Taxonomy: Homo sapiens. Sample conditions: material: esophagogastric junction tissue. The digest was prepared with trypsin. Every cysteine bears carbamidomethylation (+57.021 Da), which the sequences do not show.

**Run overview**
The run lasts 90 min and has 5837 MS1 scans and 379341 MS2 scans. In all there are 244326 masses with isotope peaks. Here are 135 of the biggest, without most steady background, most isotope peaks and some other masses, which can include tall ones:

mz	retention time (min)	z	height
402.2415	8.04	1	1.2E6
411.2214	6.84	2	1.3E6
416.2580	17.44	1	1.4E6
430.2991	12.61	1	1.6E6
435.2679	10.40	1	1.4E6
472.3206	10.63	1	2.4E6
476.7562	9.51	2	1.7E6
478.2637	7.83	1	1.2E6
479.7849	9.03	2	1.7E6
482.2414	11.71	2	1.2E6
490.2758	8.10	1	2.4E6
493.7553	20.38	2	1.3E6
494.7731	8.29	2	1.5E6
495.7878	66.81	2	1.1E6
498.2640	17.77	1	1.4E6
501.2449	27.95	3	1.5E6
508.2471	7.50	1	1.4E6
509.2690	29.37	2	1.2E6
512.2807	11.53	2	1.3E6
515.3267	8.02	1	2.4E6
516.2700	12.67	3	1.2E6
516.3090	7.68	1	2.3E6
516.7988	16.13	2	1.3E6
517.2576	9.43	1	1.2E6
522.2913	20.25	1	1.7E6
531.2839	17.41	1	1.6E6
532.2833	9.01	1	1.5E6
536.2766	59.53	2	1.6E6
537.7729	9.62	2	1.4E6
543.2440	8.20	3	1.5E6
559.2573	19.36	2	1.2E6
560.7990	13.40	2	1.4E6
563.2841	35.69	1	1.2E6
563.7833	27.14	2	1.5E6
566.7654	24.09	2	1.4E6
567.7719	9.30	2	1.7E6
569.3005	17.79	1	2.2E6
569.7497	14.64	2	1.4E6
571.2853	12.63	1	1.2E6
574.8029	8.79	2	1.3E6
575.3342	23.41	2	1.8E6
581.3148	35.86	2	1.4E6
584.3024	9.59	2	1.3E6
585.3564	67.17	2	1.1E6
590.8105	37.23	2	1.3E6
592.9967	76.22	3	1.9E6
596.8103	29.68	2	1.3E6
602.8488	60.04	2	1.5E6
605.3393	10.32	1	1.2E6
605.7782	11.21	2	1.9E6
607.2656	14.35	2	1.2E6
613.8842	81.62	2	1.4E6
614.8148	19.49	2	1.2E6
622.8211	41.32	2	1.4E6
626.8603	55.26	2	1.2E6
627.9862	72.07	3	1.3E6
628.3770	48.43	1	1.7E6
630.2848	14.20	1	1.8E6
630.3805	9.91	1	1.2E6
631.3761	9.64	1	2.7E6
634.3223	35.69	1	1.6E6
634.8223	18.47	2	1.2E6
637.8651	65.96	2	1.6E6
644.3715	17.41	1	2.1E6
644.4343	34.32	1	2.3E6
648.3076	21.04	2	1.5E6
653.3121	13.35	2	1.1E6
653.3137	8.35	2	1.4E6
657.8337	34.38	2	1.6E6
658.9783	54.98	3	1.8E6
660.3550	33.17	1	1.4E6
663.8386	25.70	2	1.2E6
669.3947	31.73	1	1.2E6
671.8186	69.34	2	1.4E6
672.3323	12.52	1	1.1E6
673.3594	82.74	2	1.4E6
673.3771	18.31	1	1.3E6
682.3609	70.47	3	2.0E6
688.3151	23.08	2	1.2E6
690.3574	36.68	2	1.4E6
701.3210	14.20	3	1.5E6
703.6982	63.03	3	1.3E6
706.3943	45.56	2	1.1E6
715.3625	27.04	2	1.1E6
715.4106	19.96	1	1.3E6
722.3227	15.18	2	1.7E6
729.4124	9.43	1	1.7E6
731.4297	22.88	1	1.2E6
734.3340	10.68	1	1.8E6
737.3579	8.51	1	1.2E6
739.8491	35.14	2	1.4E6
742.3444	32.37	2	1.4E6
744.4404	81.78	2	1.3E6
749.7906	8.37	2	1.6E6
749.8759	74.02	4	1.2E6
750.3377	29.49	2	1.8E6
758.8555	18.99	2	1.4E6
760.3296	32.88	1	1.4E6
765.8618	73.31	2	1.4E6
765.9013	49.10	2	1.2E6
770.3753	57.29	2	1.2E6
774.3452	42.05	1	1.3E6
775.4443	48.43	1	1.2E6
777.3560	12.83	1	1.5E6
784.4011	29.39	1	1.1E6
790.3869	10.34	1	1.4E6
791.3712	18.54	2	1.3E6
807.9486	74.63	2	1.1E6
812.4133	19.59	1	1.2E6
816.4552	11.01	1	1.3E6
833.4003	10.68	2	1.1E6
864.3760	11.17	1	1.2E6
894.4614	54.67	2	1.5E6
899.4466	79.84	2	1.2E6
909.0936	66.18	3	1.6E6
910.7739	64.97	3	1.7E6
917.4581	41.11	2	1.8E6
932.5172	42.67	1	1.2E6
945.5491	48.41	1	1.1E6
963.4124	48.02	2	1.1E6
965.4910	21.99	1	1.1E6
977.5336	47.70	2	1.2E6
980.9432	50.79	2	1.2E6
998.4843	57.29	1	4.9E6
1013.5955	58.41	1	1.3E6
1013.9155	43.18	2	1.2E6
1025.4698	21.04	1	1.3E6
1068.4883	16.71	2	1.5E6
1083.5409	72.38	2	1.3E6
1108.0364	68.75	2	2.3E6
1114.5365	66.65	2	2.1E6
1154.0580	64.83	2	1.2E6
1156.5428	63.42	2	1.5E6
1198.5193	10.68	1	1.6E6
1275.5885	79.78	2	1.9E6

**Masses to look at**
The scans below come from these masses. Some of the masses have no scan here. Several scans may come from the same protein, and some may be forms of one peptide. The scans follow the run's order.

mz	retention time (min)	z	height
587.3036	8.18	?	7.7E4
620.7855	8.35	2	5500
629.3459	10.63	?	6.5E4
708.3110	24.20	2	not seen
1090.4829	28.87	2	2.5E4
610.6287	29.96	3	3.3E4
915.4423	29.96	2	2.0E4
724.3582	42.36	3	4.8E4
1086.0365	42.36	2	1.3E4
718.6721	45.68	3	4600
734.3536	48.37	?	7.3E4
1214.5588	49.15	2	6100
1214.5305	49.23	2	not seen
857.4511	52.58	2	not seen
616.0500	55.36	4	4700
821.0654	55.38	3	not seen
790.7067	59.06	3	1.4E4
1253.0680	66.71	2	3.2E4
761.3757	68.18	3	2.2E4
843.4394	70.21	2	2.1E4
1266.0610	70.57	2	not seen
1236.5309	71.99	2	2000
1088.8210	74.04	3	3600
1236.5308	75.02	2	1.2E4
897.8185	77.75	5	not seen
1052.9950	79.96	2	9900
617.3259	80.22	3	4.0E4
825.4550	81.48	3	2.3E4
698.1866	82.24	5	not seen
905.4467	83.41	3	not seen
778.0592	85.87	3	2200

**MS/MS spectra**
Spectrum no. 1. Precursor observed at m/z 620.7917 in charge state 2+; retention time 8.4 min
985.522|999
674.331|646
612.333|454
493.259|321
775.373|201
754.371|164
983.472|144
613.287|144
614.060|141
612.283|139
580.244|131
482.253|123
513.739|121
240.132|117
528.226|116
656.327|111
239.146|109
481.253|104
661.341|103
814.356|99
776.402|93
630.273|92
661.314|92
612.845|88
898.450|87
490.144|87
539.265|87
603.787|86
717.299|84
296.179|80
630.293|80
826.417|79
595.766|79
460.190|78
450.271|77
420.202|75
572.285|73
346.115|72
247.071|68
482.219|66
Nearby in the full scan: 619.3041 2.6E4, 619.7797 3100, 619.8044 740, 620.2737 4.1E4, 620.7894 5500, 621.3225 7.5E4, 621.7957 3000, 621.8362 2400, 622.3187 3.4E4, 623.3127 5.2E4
Leading candidate: NPSKPHFNHY - about even
Source protein: Exportin-2 (CSE1L, P55060), if the peptide is right
Annotation: y(4) 580.244, precursor-NH3 2+ 612.283, b(6) 661.341, y(5) 717.299, y(6) 814.356

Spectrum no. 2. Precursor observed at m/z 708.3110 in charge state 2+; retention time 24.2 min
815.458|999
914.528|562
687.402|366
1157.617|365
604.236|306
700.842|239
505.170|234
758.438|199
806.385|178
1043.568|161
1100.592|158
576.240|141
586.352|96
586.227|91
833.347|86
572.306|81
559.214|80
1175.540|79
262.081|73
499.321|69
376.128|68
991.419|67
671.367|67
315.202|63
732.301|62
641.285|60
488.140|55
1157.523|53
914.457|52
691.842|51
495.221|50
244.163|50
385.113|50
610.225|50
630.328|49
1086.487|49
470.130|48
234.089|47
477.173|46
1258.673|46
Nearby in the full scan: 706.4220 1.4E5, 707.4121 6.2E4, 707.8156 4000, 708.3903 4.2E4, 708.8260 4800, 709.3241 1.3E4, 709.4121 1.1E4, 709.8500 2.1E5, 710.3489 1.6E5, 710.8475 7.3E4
Leading candidate: M(ox)YGNQPGLTMCK - less likely
Source protein: Ceruloplasmin (CP, P00450), if the peptide is right
Annotation: b(5) 610.225, y(7) 806.385

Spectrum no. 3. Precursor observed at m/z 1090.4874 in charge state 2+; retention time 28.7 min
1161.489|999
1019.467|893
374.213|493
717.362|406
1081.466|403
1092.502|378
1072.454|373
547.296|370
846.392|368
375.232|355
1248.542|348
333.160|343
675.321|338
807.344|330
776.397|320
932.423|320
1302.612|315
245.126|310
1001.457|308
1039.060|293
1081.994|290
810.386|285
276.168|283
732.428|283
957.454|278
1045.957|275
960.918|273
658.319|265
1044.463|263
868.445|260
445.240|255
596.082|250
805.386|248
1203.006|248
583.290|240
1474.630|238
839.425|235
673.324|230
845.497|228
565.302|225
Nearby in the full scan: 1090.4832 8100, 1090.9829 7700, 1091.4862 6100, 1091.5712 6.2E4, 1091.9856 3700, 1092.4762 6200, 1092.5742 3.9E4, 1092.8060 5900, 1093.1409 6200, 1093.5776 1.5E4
Leading candidate: M(ox)LLATEEQSPGEGDGNCVTR - about even
Source protein: Ceruloplasmin (CP, P00450), if the peptide is right
Annotation: y(2) 276.168, b(3) 374.213, y(3) 375.232, b(4) 445.240, b(8) 932.423, b(9)-H2O 1001.457, b(9) 1019.467, precursor-H2O 2+ 1081.466, y(11) 1161.489, y(12) 1248.542, b(12) 1302.612, b(14) 1474.630

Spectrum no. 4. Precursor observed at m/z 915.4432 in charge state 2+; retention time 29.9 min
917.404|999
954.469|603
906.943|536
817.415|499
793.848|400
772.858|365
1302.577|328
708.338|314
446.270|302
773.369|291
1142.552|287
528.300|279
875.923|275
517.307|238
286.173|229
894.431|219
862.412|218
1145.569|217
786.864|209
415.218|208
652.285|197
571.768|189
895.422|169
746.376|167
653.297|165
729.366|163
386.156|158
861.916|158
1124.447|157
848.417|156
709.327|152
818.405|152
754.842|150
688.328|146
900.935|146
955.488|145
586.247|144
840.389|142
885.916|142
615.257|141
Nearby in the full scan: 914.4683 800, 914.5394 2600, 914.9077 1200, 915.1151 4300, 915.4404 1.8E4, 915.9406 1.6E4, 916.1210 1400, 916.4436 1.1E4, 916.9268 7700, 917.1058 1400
Leading candidate: ATIELCSTHANDASALR - almost certain
Source protein: Exportin-2 (CSE1L, P55060)
Annotation: b(3) 286.173, b(4) 415.218, y(4) 446.270, y(5) 517.307, b(5) 528.300, b(6) 688.328, y(13) 2+ 708.338, y(7) 746.376, y(14) 2+ 772.858, y(8) 817.415, y(9) 954.469, y(11) 1142.552, y(12) 1302.577

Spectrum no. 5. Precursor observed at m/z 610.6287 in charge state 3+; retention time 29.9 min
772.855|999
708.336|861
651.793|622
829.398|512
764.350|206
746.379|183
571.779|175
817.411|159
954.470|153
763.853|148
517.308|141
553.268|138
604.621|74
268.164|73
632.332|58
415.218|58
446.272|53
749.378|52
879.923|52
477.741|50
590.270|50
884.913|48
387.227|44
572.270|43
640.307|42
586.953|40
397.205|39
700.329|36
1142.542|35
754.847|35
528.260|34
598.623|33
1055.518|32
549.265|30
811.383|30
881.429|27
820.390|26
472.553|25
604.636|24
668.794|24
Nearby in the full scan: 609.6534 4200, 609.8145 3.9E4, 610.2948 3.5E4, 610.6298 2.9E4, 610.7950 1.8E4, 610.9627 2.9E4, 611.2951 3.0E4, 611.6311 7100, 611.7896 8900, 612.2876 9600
Same neutral mass as scan 4, at another charge and at about the same time. Shared peaks include that scan's y(4), y(5), y(7), y(8), y(9), y(11), y(13) 2+ and y(14) 2+.
Leading candidate: ATIELCSTHANDASALR - almost certain
Source protein: Exportin-2 (CSE1L, P55060)
Annotation: b(3)-H2O 268.164, b(4)-H2O 397.205, b(4) 415.218, y(4) 446.272, y(9) 2+ 477.741, y(5) 517.308, y(10) 2+ 528.260, y(15) 3+ 553.268, y(11) 2+ 571.779, y(16) 3+ 586.953, precursor-H2O 3+ 604.621, y(6) 632.332, y(12) 2+ 651.793, y(13) 2+ 708.336, y(7) 746.379, y(14)-H2O 2+ 763.853, y(14)-NH3 2+ 764.350, y(14) 2+ 772.855, y(8) 817.411, y(15)-H2O 2+ 820.390, y(15) 2+ 829.398, y(16) 2+ 879.923, y(9) 954.470, y(10) 1055.518, y(11) 1142.542

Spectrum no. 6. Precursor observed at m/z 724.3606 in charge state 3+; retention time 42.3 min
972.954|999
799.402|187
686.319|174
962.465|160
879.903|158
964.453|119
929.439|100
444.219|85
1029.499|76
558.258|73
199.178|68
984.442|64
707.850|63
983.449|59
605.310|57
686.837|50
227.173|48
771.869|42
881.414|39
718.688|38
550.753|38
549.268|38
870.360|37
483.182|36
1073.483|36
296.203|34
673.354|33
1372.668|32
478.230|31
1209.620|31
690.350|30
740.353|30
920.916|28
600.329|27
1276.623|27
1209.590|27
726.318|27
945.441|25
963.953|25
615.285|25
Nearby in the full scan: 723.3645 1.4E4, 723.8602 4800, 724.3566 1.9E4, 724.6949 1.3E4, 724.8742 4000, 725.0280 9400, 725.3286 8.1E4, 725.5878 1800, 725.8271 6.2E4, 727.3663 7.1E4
Leading candidate: LISVDTEHSNIYLQNGPDR - almost certain
Source protein: Ceruloplasmin (CP, P00450)
Annotation: a(2) 199.178, b(2) 227.173, y(4) 444.219, internal SNIY 478.230, internal DTEH 483.182, y(5) 558.258, b(11) 2+ 605.310, y(6) 686.319, b(12) 2+ 686.837, precursor-NH3 3+ 718.688, y(13) 2+ 771.869, y(7) 799.402, y(15) 2+ 879.903, y(16)-NH3 2+ 920.916, y(16) 2+ 929.439, y(8)-NH3 945.441, y(8) 962.465, y(17)-H2O 2+ 963.953, y(17) 2+ 972.954, y(18) 2+ 1029.499, b(11) 1209.620, y(11) 1276.623, b(12) 1372.668

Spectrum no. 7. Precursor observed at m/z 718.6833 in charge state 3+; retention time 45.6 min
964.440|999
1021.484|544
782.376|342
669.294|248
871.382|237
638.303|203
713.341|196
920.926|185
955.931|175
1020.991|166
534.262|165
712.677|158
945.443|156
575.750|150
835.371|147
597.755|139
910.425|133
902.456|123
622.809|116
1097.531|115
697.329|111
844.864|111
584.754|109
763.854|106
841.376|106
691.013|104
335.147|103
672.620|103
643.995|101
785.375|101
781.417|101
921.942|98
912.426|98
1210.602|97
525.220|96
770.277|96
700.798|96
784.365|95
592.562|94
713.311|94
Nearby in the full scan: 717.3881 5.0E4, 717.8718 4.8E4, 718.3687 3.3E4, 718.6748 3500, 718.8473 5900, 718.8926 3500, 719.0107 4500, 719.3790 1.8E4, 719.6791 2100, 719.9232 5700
Leading candidate: LISVDTEHSNIYLQN(-nh3)GPDR - less likely; else LISVDTEHSNIYLQ(-nh3)NGPDR - less likely
Too few site-determining ions to place the modification firmly.
Source protein: Ceruloplasmin (CP, P00450), if the peptide is right
Annotation for the leading candidate: y(6) 2+ 335.147, y(6) 669.294, precursor-H2O 3+ 712.677, y(7) 782.376, y(15) 2+ 871.382, y(16) 2+ 920.926, y(8) 945.443, y(17)-NH3 2+ 955.931, y(17) 2+ 964.440, y(18) 2+ 1020.991

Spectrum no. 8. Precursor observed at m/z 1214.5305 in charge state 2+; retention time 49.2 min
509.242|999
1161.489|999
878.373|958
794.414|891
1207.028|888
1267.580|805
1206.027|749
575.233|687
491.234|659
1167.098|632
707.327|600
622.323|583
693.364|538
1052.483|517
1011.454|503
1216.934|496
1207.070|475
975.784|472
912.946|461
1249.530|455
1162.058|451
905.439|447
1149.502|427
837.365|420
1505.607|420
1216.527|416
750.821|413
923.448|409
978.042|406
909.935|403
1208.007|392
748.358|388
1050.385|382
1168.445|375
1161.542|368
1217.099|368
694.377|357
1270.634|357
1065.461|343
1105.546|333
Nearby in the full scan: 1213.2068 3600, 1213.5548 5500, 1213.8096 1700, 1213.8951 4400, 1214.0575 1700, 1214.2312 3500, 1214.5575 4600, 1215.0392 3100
Leading candidate: TYMLLATEEQSPGEGDGNCVTR - highly likely
Source protein: Ceruloplasmin (CP, P00450)
Annotation: b(4)-H2O 491.234, b(4) 509.242, b(5) 622.323, b(6) 693.364, b(7) 794.414, y(8) 878.373, b(8)-H2O 905.439, b(8) 923.448, b(9) 1052.483, y(11) 1161.489, precursor-NH3 2+ 1206.027, b(11) 1267.580, y(14) 1505.607

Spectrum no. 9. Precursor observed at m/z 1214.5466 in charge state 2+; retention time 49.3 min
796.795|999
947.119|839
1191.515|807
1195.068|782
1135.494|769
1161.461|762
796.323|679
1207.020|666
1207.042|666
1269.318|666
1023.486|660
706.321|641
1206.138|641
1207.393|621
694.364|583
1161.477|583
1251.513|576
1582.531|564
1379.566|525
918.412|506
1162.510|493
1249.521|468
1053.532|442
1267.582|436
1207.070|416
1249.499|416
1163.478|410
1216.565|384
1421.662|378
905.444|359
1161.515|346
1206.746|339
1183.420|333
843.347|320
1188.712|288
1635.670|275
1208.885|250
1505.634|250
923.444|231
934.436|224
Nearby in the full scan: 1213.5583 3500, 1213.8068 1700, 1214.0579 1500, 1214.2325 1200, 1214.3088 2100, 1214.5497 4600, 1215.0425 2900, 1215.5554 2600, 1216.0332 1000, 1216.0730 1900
The same precursor as scan 8 and at about the same time. Recurring here: that scan's b(8), b(11), y(11) and y(14).
Leading candidate: TYMLLATEEQSPGEGDGNCVTR - about even
Source protein: Ceruloplasmin (CP, P00450), if the peptide is right
Annotation: y(6) 706.321, b(8)-H2O 905.444, b(8) 923.444, y(11) 1161.477, b(11) 1267.582, b(13) 1421.662, y(14) 1505.634

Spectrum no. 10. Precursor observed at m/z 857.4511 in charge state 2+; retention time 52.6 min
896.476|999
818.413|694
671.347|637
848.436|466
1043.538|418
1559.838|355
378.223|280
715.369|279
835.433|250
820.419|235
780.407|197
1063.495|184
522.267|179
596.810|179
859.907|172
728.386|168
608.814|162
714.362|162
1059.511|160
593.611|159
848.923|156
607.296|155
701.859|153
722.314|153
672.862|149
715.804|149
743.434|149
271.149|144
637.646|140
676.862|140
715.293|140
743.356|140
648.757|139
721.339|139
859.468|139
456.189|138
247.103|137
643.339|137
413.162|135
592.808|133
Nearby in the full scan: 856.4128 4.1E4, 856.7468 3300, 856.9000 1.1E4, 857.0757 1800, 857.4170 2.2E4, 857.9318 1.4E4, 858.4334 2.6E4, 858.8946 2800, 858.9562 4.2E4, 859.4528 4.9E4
Leading candidate: RDTANLFPQTSLTLH - about even
Source protein: Ceruloplasmin (CP, P00450), if the peptide is right
Annotation: b(9) 2+ 522.267, b(11)-H2O 2+ 607.296, b(6) 671.347, b(12) 2+ 672.862, b(13)-H2O 2+ 714.362, b(7) 818.413, precursor-H2O 2+ 848.436, precursor-NH3 2+ 848.923, y(8) 896.476, b(9) 1043.538

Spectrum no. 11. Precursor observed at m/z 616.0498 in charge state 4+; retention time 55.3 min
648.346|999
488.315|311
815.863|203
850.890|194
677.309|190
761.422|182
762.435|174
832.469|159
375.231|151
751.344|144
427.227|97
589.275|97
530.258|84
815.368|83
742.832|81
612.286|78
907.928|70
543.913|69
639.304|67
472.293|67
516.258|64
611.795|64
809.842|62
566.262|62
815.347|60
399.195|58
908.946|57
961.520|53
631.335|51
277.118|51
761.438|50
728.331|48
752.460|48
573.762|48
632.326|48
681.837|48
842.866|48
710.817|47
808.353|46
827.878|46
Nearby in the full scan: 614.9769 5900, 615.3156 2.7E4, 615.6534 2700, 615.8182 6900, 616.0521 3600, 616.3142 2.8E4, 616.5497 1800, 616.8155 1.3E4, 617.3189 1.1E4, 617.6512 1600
Leading candidate: NPSKPHFNHYMFEAICLSIR - almost certain
Source protein: Exportin-2 (CSE1L, P55060)
Annotation: internal FE 277.118, y(3) 375.231, b(4) 427.227, y(4) 488.315, b(9) 2+ 530.258, b(13) 3+ 543.913, b(10) 2+ 611.795, y(5)-NH3 631.335, y(5) 648.346, b(11) 2+ 677.309, y(6) 761.438, b(13) 2+ 815.368, y(7) 832.469, b(14) 2+ 850.890, y(8) 961.520

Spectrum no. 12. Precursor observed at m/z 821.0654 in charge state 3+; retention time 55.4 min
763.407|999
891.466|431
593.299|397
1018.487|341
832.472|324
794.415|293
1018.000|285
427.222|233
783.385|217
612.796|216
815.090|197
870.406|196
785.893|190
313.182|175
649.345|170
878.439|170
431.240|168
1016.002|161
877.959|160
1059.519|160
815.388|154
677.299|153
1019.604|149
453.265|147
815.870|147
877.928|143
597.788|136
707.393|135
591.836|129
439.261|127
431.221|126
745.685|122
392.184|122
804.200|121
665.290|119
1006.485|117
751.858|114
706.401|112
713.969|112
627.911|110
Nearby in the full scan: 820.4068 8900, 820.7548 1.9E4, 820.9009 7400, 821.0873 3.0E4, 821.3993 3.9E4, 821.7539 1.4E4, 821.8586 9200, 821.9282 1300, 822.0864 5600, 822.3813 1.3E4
The same neutral mass as scan 11, in a different charge state and at about the same time. The peaks in common include scan 11's b(4), b(11) 2+ and y(7).
Leading candidate: NPSKPHFNHYMFEAICLSIR - about even
Source protein: Exportin-2 (CSE1L, P55060), if the peptide is right
Annotation: b(4) 427.222, b(11) 2+ 677.299, precursor-NH3 3+ 815.388, y(7) 832.472, y(16) 2+ 1018.000, b(9) 1059.519

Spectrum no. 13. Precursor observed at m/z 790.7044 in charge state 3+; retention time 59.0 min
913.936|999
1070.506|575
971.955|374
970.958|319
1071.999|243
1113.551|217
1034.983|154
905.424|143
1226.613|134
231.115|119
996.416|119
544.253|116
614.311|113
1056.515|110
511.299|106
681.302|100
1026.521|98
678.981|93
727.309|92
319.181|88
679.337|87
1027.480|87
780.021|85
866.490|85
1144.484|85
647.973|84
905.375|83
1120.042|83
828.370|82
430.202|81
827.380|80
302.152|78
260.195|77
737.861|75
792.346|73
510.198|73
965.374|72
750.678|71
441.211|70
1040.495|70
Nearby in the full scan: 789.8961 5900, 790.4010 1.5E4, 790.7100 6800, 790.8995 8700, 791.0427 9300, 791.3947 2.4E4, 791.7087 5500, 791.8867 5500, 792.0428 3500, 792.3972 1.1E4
Leading candidate: MVAQNPGEWMLSCQNLNHLK - almost certain
Source protein: Ceruloplasmin (CP, P00450)
Annotation: b(2) 231.115, y(2) 260.195, b(3) 302.152, y(4) 511.299, b(5) 544.253, y(11) 2+ 679.337, b(7)-NH3 681.302, b(8) 827.380, y(7) 866.490, y(15)-NH3 2+ 905.424, y(15) 2+ 913.936, y(16) 2+ 970.958, b(9)-NH3 996.416, y(8) 1026.521, y(17) 2+ 1034.983, y(18) 2+ 1070.506, y(9) 1113.551, y(19) 2+ 1120.042, b(10) 1144.484, y(10) 1226.613

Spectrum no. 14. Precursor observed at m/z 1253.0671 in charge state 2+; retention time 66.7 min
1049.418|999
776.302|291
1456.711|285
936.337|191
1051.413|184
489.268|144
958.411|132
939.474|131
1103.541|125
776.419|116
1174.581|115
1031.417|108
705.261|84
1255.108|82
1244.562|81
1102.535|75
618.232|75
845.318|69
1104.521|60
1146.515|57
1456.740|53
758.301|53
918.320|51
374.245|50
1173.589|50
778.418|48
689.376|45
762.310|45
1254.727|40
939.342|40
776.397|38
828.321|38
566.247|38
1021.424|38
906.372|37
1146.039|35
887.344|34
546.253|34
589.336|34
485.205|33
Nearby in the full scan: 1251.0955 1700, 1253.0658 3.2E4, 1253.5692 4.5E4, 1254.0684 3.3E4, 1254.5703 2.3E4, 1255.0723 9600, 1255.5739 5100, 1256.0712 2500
Leading candidate: SGAGTEDSACIPWAYYSTVDQVK - almost certain
Source protein: Ceruloplasmin (CP, P00450)
Annotation: y(3) 374.245, b(6)-H2O 485.205, y(4) 489.268, b(7) 618.232, y(6) 689.376, b(8) 705.261, b(9)-H2O 758.301, b(9) 776.302, y(13)-H2O 2+ 776.397, y(7) 776.419, b(10)-H2O 918.320, b(10) 936.337, y(8) 939.474, a(11) 1021.424, b(11)-H2O 1031.417, b(11) 1049.418, y(9) 1102.535, y(10) 1173.589, precursor-NH3 2+ 1244.562, y(12) 1456.711

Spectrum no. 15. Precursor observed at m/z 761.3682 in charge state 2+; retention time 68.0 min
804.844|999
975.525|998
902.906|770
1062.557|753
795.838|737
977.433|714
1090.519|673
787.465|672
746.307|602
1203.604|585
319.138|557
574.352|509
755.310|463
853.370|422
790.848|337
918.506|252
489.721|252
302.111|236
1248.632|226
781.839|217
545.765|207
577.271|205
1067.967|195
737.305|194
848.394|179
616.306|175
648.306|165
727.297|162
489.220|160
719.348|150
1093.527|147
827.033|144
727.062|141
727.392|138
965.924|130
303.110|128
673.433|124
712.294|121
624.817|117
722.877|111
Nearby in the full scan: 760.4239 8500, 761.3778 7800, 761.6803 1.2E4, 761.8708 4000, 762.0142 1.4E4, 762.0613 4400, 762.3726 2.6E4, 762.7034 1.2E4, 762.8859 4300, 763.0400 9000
Leading candidate: HYYIAAEEIIWN - almost certain
Source protein: Ceruloplasmin (CP, P00450)
Annotation: y(2)-NH3 302.111, y(2) 319.138, b(8) 2+ 489.220, b(9) 2+ 545.765, b(4) 577.271, b(5) 648.306, b(6) 719.348, b(7) 848.394, b(8) 977.433, b(9) 1090.519, b(10) 1203.604

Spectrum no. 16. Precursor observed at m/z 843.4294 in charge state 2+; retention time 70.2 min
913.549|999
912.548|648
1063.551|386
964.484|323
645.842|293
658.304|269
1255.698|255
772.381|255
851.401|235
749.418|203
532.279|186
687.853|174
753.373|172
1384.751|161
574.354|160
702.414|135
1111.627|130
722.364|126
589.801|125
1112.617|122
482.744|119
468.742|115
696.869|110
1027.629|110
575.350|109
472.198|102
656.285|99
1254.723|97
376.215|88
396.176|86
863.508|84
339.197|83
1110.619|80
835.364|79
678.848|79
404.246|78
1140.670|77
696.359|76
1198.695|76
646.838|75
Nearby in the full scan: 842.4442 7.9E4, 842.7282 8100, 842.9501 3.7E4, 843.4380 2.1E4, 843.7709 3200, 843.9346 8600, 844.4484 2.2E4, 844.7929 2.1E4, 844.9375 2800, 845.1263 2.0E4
Leading candidate: HGITQANELVNLTEF - more likely than not
Source protein: Exportin-2 (CSE1L, P55060), if the peptide is right
Annotation: y(3) 396.176, b(9) 2+ 482.744, b(10) 2+ 532.279, b(12) 2+ 645.842, b(13)-NH3 2+ 687.853, b(13) 2+ 696.359, b(7) 722.364, b(8) 851.401, b(9) 964.484, b(10) 1063.551

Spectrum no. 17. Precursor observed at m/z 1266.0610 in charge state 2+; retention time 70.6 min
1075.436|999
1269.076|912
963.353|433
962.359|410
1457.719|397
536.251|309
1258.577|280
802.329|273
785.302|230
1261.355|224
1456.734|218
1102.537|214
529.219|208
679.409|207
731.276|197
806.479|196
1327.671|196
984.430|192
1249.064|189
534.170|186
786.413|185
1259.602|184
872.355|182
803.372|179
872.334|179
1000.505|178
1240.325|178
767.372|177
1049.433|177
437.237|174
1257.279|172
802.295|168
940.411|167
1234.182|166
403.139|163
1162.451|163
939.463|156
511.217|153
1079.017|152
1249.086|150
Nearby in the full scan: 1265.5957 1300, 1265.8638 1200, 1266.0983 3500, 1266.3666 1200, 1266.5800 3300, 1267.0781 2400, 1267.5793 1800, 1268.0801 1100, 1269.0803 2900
Leading candidate: (+26)-SGAGTEDSACIPWAYYSTVDQVK - less likely
Source protein: Ceruloplasmin (CP, P00450), if the peptide is right
Annotation: b(6)-H2O 511.217, b(6) 529.219, b(8) 731.276, b(9) 802.329, y(8) 939.463, b(10) 962.359, b(11) 1075.436, y(9) 1102.537, y(12) 1456.734

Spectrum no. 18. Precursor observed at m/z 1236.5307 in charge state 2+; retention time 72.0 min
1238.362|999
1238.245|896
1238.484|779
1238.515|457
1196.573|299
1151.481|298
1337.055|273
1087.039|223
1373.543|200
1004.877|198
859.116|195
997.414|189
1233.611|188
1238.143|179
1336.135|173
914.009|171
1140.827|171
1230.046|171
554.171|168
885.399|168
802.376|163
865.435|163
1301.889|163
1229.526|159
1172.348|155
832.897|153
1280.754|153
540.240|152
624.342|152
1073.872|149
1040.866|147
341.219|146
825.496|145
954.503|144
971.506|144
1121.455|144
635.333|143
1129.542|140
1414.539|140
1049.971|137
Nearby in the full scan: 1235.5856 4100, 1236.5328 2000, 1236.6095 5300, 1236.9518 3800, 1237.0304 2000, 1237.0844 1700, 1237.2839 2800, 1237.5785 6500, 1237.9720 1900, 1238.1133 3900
Leading candidate: MYSVN(deam)GYTFGSLPGLSM(ox)CAEDR - less likely; else MYSVN(deam)GYTFGSLP(ox)GLSMCAEDR - less likely
Too few site-determining ions to place the modification firmly.
Source protein: Ceruloplasmin (CP, P00450), if the peptide is right
Annotation for the leading candidate: y(8) 997.414, b(10) 1121.455, y(10) 1151.481

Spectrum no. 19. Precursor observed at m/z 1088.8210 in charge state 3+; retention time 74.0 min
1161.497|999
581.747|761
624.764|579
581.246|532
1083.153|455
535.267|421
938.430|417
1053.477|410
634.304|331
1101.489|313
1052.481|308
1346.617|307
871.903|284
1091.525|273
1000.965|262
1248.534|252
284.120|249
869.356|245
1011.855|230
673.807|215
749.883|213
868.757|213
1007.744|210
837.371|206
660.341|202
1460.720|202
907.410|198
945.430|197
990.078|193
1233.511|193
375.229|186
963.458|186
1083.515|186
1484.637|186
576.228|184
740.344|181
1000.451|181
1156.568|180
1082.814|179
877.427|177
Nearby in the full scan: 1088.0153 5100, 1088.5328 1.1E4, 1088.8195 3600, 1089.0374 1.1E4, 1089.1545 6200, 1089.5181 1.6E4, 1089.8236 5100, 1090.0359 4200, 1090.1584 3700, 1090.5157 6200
Leading candidate: VYPGEQYTYMLLATEEQSPGEGDGNCVTR - highly likely
Source protein: Ceruloplasmin (CP, P00450)
Annotation: y(3) 375.229, y(4) 535.267, y(11) 2+ 581.246, y(11) 2+ iso1 581.747, y(12) 2+ 624.764, b(7) 837.371, b(8) 938.430, precursor-H2O 3+ 1082.814, precursor-NH3 3+ 1083.153, b(9) 1101.489, y(11) 1161.497, y(12) 1248.534

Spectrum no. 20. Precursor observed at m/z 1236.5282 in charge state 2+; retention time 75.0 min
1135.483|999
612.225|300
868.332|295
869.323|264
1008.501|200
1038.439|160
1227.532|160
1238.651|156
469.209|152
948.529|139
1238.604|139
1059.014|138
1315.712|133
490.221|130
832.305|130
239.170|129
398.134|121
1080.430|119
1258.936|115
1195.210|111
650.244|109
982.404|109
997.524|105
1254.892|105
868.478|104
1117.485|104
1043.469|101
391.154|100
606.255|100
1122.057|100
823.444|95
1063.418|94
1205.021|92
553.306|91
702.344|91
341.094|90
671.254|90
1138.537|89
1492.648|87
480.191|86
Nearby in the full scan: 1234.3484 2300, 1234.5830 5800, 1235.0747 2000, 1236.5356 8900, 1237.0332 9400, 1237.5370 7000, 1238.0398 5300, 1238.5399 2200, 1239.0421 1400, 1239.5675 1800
Leading candidate: M(ox)YSVN(deam)GYTFGSLPGLSMCAEDR - highly likely
Source protein: Ceruloplasmin (CP, P00450)
Annotation: b(3) 398.134, y(4) 490.221, b(5) 612.225, y(5) 650.244, b(7) 832.305, y(7) 868.332, y(9) 1038.439, b(9)-NH3 1063.418, b(9) 1080.430, y(10)-H2O 1117.485, y(10) 1135.483, precursor-H2O 2+ 1227.532

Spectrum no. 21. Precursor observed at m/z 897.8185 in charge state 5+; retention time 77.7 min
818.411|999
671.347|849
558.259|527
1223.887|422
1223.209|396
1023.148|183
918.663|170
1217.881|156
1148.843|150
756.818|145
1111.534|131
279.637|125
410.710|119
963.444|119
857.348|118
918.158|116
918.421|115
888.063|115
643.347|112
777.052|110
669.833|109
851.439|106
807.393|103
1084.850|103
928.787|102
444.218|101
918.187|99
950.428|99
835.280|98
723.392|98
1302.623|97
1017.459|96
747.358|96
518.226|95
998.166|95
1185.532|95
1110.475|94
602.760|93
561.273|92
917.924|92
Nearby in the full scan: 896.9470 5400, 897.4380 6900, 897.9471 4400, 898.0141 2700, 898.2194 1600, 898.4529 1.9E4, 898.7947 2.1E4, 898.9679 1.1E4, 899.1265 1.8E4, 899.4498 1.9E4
Leading candidate: RDTANLFPQTSLTLHMWPDTEGTFNVECLTTDHYTGGMK - about even
Source protein: Ceruloplasmin (CP, P00450), if the peptide is right
Annotation: b(5) 2+ 279.637, b(4) 444.218, b(5) 558.259, a(6) 643.347, b(6) 671.347, y(13) 2+ 756.818, b(7) 818.411, y(10) 1110.475, y(32) 3+ 1223.209

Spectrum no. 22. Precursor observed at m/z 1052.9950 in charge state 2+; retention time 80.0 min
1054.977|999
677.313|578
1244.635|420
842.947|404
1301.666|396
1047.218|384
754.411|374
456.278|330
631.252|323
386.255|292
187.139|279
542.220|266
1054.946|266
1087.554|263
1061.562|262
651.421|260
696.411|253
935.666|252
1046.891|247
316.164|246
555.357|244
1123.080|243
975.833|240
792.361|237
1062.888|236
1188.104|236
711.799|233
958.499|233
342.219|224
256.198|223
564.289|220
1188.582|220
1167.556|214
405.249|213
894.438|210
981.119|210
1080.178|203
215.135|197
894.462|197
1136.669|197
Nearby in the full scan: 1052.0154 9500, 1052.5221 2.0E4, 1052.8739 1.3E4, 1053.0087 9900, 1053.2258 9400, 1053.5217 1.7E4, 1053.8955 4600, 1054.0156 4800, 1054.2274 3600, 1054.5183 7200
Leading candidate: FSVVDENFSWYLEDNIK - about even
Source protein: Ceruloplasmin (CP, P00450), if the peptide is right
Annotation: b(3)-H2O 316.164, b(6) 677.313, y(7) 894.462, y(9) 1167.556

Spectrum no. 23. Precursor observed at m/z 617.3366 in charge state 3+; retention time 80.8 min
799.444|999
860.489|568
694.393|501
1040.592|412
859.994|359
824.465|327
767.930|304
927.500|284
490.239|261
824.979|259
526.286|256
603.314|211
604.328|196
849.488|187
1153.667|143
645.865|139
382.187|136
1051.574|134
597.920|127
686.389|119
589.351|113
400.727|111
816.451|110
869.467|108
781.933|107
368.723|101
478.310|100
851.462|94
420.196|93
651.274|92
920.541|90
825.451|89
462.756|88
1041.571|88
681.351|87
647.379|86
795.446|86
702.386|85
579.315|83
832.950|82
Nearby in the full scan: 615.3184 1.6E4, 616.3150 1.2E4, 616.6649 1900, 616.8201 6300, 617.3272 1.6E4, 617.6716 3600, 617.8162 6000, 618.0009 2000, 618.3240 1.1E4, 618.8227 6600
Leading candidate: MALFPHLLQPVLWER - almost certain
Source protein: Exportin-2 (CSE1L, P55060)
Annotation: internal FPH 382.187, y(3) 490.239, b(9) 2+ 526.286, y(4) 603.314, y(10) 2+ 645.865, y(11) 2+ 694.393, y(5) 702.386, y(12) 2+ 767.930, y(6) 799.444, y(13) 2+ 824.465, y(14)-NH3 2+ 851.462, y(14) 2+ 859.994, y(14) 2+ iso1 860.489, y(7) 927.500, y(8) 1040.592, b(9) 1051.574, y(9) 1153.667

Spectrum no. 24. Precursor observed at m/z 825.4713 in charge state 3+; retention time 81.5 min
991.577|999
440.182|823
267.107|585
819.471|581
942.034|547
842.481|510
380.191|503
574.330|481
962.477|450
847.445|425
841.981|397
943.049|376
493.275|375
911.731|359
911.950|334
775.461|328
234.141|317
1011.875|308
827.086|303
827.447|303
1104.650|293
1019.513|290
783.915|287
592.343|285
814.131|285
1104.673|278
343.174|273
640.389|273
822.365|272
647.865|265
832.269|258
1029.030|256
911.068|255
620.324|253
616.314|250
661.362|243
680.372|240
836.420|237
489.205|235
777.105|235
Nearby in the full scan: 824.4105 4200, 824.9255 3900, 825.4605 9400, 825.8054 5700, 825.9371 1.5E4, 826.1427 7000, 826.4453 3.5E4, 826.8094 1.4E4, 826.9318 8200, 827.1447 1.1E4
Leading candidate: EHLLVSIPLLINHLQAESIVVH - highly likely
Source protein: Exportin-2 (CSE1L, P55060)
Annotation: b(2) 267.107, b(3) 380.191, b(4) 493.275, b(5)-H2O 574.330, b(5) 592.343, b(6)-H2O 661.362, y(12) 2+ 680.372, precursor-H2O 3+ 819.471, y(15) 2+ 841.981, y(15) 2+ iso1 842.481, y(17) 2+ 942.034, y(18) 2+ 991.577, y(20) 2+ 1104.650

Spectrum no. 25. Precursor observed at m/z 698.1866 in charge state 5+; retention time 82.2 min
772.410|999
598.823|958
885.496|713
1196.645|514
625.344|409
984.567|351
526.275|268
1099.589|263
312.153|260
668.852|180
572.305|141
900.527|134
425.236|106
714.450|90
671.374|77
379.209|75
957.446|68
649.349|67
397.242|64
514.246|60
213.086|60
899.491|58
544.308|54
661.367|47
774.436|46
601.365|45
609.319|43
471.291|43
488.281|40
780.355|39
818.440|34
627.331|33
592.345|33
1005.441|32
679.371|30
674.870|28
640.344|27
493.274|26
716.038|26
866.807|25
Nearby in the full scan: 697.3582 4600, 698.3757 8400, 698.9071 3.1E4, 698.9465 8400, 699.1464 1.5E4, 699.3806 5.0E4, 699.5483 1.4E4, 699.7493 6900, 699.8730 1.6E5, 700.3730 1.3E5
Leading candidate: EHLLVSIPLLINHLQAESIVVHTYAAHALER - about even
Source protein: Exportin-2 (CSE1L, P55060), if the peptide is right
Annotation: y(4) 488.281, b(4) 493.274, b(5) 592.345, y(5) 625.344, b(6)-H2O 661.367, b(6) 679.371, b(7)-H2O 774.436, y(23) 3+ 866.807

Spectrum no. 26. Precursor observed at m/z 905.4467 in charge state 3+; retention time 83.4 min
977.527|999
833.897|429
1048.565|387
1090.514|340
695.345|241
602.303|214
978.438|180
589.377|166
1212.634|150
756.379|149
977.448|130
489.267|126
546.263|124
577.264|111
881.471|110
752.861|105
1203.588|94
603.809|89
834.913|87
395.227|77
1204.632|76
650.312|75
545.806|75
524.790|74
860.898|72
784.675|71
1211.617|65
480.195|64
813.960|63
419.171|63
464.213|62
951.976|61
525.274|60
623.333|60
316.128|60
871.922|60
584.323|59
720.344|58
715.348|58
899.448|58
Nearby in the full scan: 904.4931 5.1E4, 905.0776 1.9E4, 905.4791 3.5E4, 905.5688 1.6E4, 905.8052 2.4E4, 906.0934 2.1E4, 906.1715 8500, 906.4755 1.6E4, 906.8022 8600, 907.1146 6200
Against scan 15, this peptide measures about 1192.60 Da heavier. Recurring here: that scan's b(8), b(9) and b(10).
Leading candidate: HYYIAAEEIIWNYAPSGIDIFTK - highly likely
Source protein: Ceruloplasmin (CP, P00450)
Annotation: y(3) 395.227, y(9) 2+ 489.267, y(10) 2+ 524.790, b(10) 2+ 602.303, y(5) 623.333, b(11) 2+ 695.345, y(13) 2+ 756.379, b(13) 2+ 833.897, b(14)-NH3 2+ 860.898, precursor-H2O 3+ 899.448, b(8) 977.448, y(9) 977.527, y(10) 1048.565, b(9) 1090.514, b(10) 1203.588, y(11) 1211.617

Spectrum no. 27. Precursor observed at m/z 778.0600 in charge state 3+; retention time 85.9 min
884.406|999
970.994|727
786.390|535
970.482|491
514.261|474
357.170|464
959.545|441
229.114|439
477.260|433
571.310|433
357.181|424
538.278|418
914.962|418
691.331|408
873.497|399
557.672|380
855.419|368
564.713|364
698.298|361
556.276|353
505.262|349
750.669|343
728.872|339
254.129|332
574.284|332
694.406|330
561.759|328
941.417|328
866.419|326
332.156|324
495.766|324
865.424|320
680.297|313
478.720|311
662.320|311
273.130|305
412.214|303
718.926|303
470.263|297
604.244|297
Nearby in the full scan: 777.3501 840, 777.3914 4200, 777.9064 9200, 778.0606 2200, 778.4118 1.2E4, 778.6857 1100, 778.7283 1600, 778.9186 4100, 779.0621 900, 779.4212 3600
Leading candidate: YDLLVSNAIQFLASVCERPH - more likely than not
Source protein: Exportin-2 (CSE1L, P55060), if the peptide is right
Annotation: b(4) 505.262, y(4) 538.278, y(5)-H2O 680.297, y(5) 698.298, y(12) 2+ 728.872, y(7) 884.406, y(17) 2+ 970.994

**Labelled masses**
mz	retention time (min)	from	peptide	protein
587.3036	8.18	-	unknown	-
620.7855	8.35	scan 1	NPSKPHFNHY (uncertain)	CSE1L, if the peptide is right
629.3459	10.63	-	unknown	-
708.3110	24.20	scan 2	M(ox)YGNQPGLTMCK (only a guess)	CP, if the peptide is right
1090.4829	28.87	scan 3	M(ox)LLATEEQSPGEGDGNCVTR (uncertain)	CP, if the peptide is right
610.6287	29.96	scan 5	ATIELCSTHANDASALR	CSE1L
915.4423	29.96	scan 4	ATIELCSTHANDASALR	CSE1L
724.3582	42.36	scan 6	LISVDTEHSNIYLQNGPDR	CP
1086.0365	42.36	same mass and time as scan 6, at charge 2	LISVDTEHSNIYLQNGPDR	CP
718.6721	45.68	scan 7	LISVDTEHSNIYLQN(-nh3)GPDR (only a guess)	CP, if the peptide is right
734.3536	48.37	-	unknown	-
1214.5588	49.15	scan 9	TYMLLATEEQSPGEGDGNCVTR (uncertain)	CP, if the peptide is right
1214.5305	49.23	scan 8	TYMLLATEEQSPGEGDGNCVTR	CP
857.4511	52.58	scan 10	RDTANLFPQTSLTLH (only a guess)	CP, if the peptide is right
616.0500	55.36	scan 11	NPSKPHFNHYMFEAICLSIR	CSE1L
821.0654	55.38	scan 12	NPSKPHFNHYMFEAICLSIR (uncertain)	CSE1L, if the peptide is right
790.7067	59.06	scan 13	MVAQNPGEWMLSCQNLNHLK	CP
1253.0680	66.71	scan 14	SGAGTEDSACIPWAYYSTVDQVK	CP
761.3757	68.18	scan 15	HYYIAAEEIIWN	CP
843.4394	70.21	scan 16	HGITQANELVNLTEF (uncertain)	CSE1L, if the peptide is right
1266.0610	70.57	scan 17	(+26)-SGAGTEDSACIPWAYYSTVDQVK (only a guess)	CP, if the peptide is right
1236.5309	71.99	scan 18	MYSVN(deam)GYTFGSLPGLSM(ox)CAEDR (only a guess)	CP, if the peptide is right
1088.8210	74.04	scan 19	VYPGEQYTYMLLATEEQSPGEGDGNCVTR	CP
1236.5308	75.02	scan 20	M(ox)YSVN(deam)GYTFGSLPGLSMCAEDR	CP
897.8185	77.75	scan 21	RDTANLFPQTSLTLHMWPDTEGTFNVECLTTDHYTGGMK (uncertain)	CP, if the peptide is right
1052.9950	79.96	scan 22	FSVVDENFSWYLEDNIK (uncertain)	CP, if the peptide is right
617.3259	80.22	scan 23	MALFPHLLQPVLWER	CSE1L
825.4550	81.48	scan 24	EHLLVSIPLLINHLQAESIVVH	CSE1L
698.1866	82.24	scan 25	EHLLVSIPLLINHLQAESIVVHTYAAHALER (uncertain)	CSE1L, if the peptide is right
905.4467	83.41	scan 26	HYYIAAEEIIWNYAPSGIDIFTK	CP
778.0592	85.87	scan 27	YDLLVSNAIQFLASVCERPH (uncertain)	CSE1L, if the peptide is right

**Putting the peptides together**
- Scans 4, 5, 11, 23 and 24: 4 peptides of Exportin-2 (CSE1L, P55060). These scans cover residues 190-206, 498-519, 608-627 and 683-697 of its 971 residues. Scans 1, 12, 16, 25 and 27 may belong here too.
- Scans 6, 8, 13, 14, 15, 19, 20 and 26: 8 peptides of Ceruloplasmin (CP, P00450). These scans cover residues 44-62, 149-177, 259-280, 326-345, 373-395 and 865-887 of its 1065 residues. Scans 2, 3, 7, 9, 10, 17, 18, 21 and 22 may belong here too.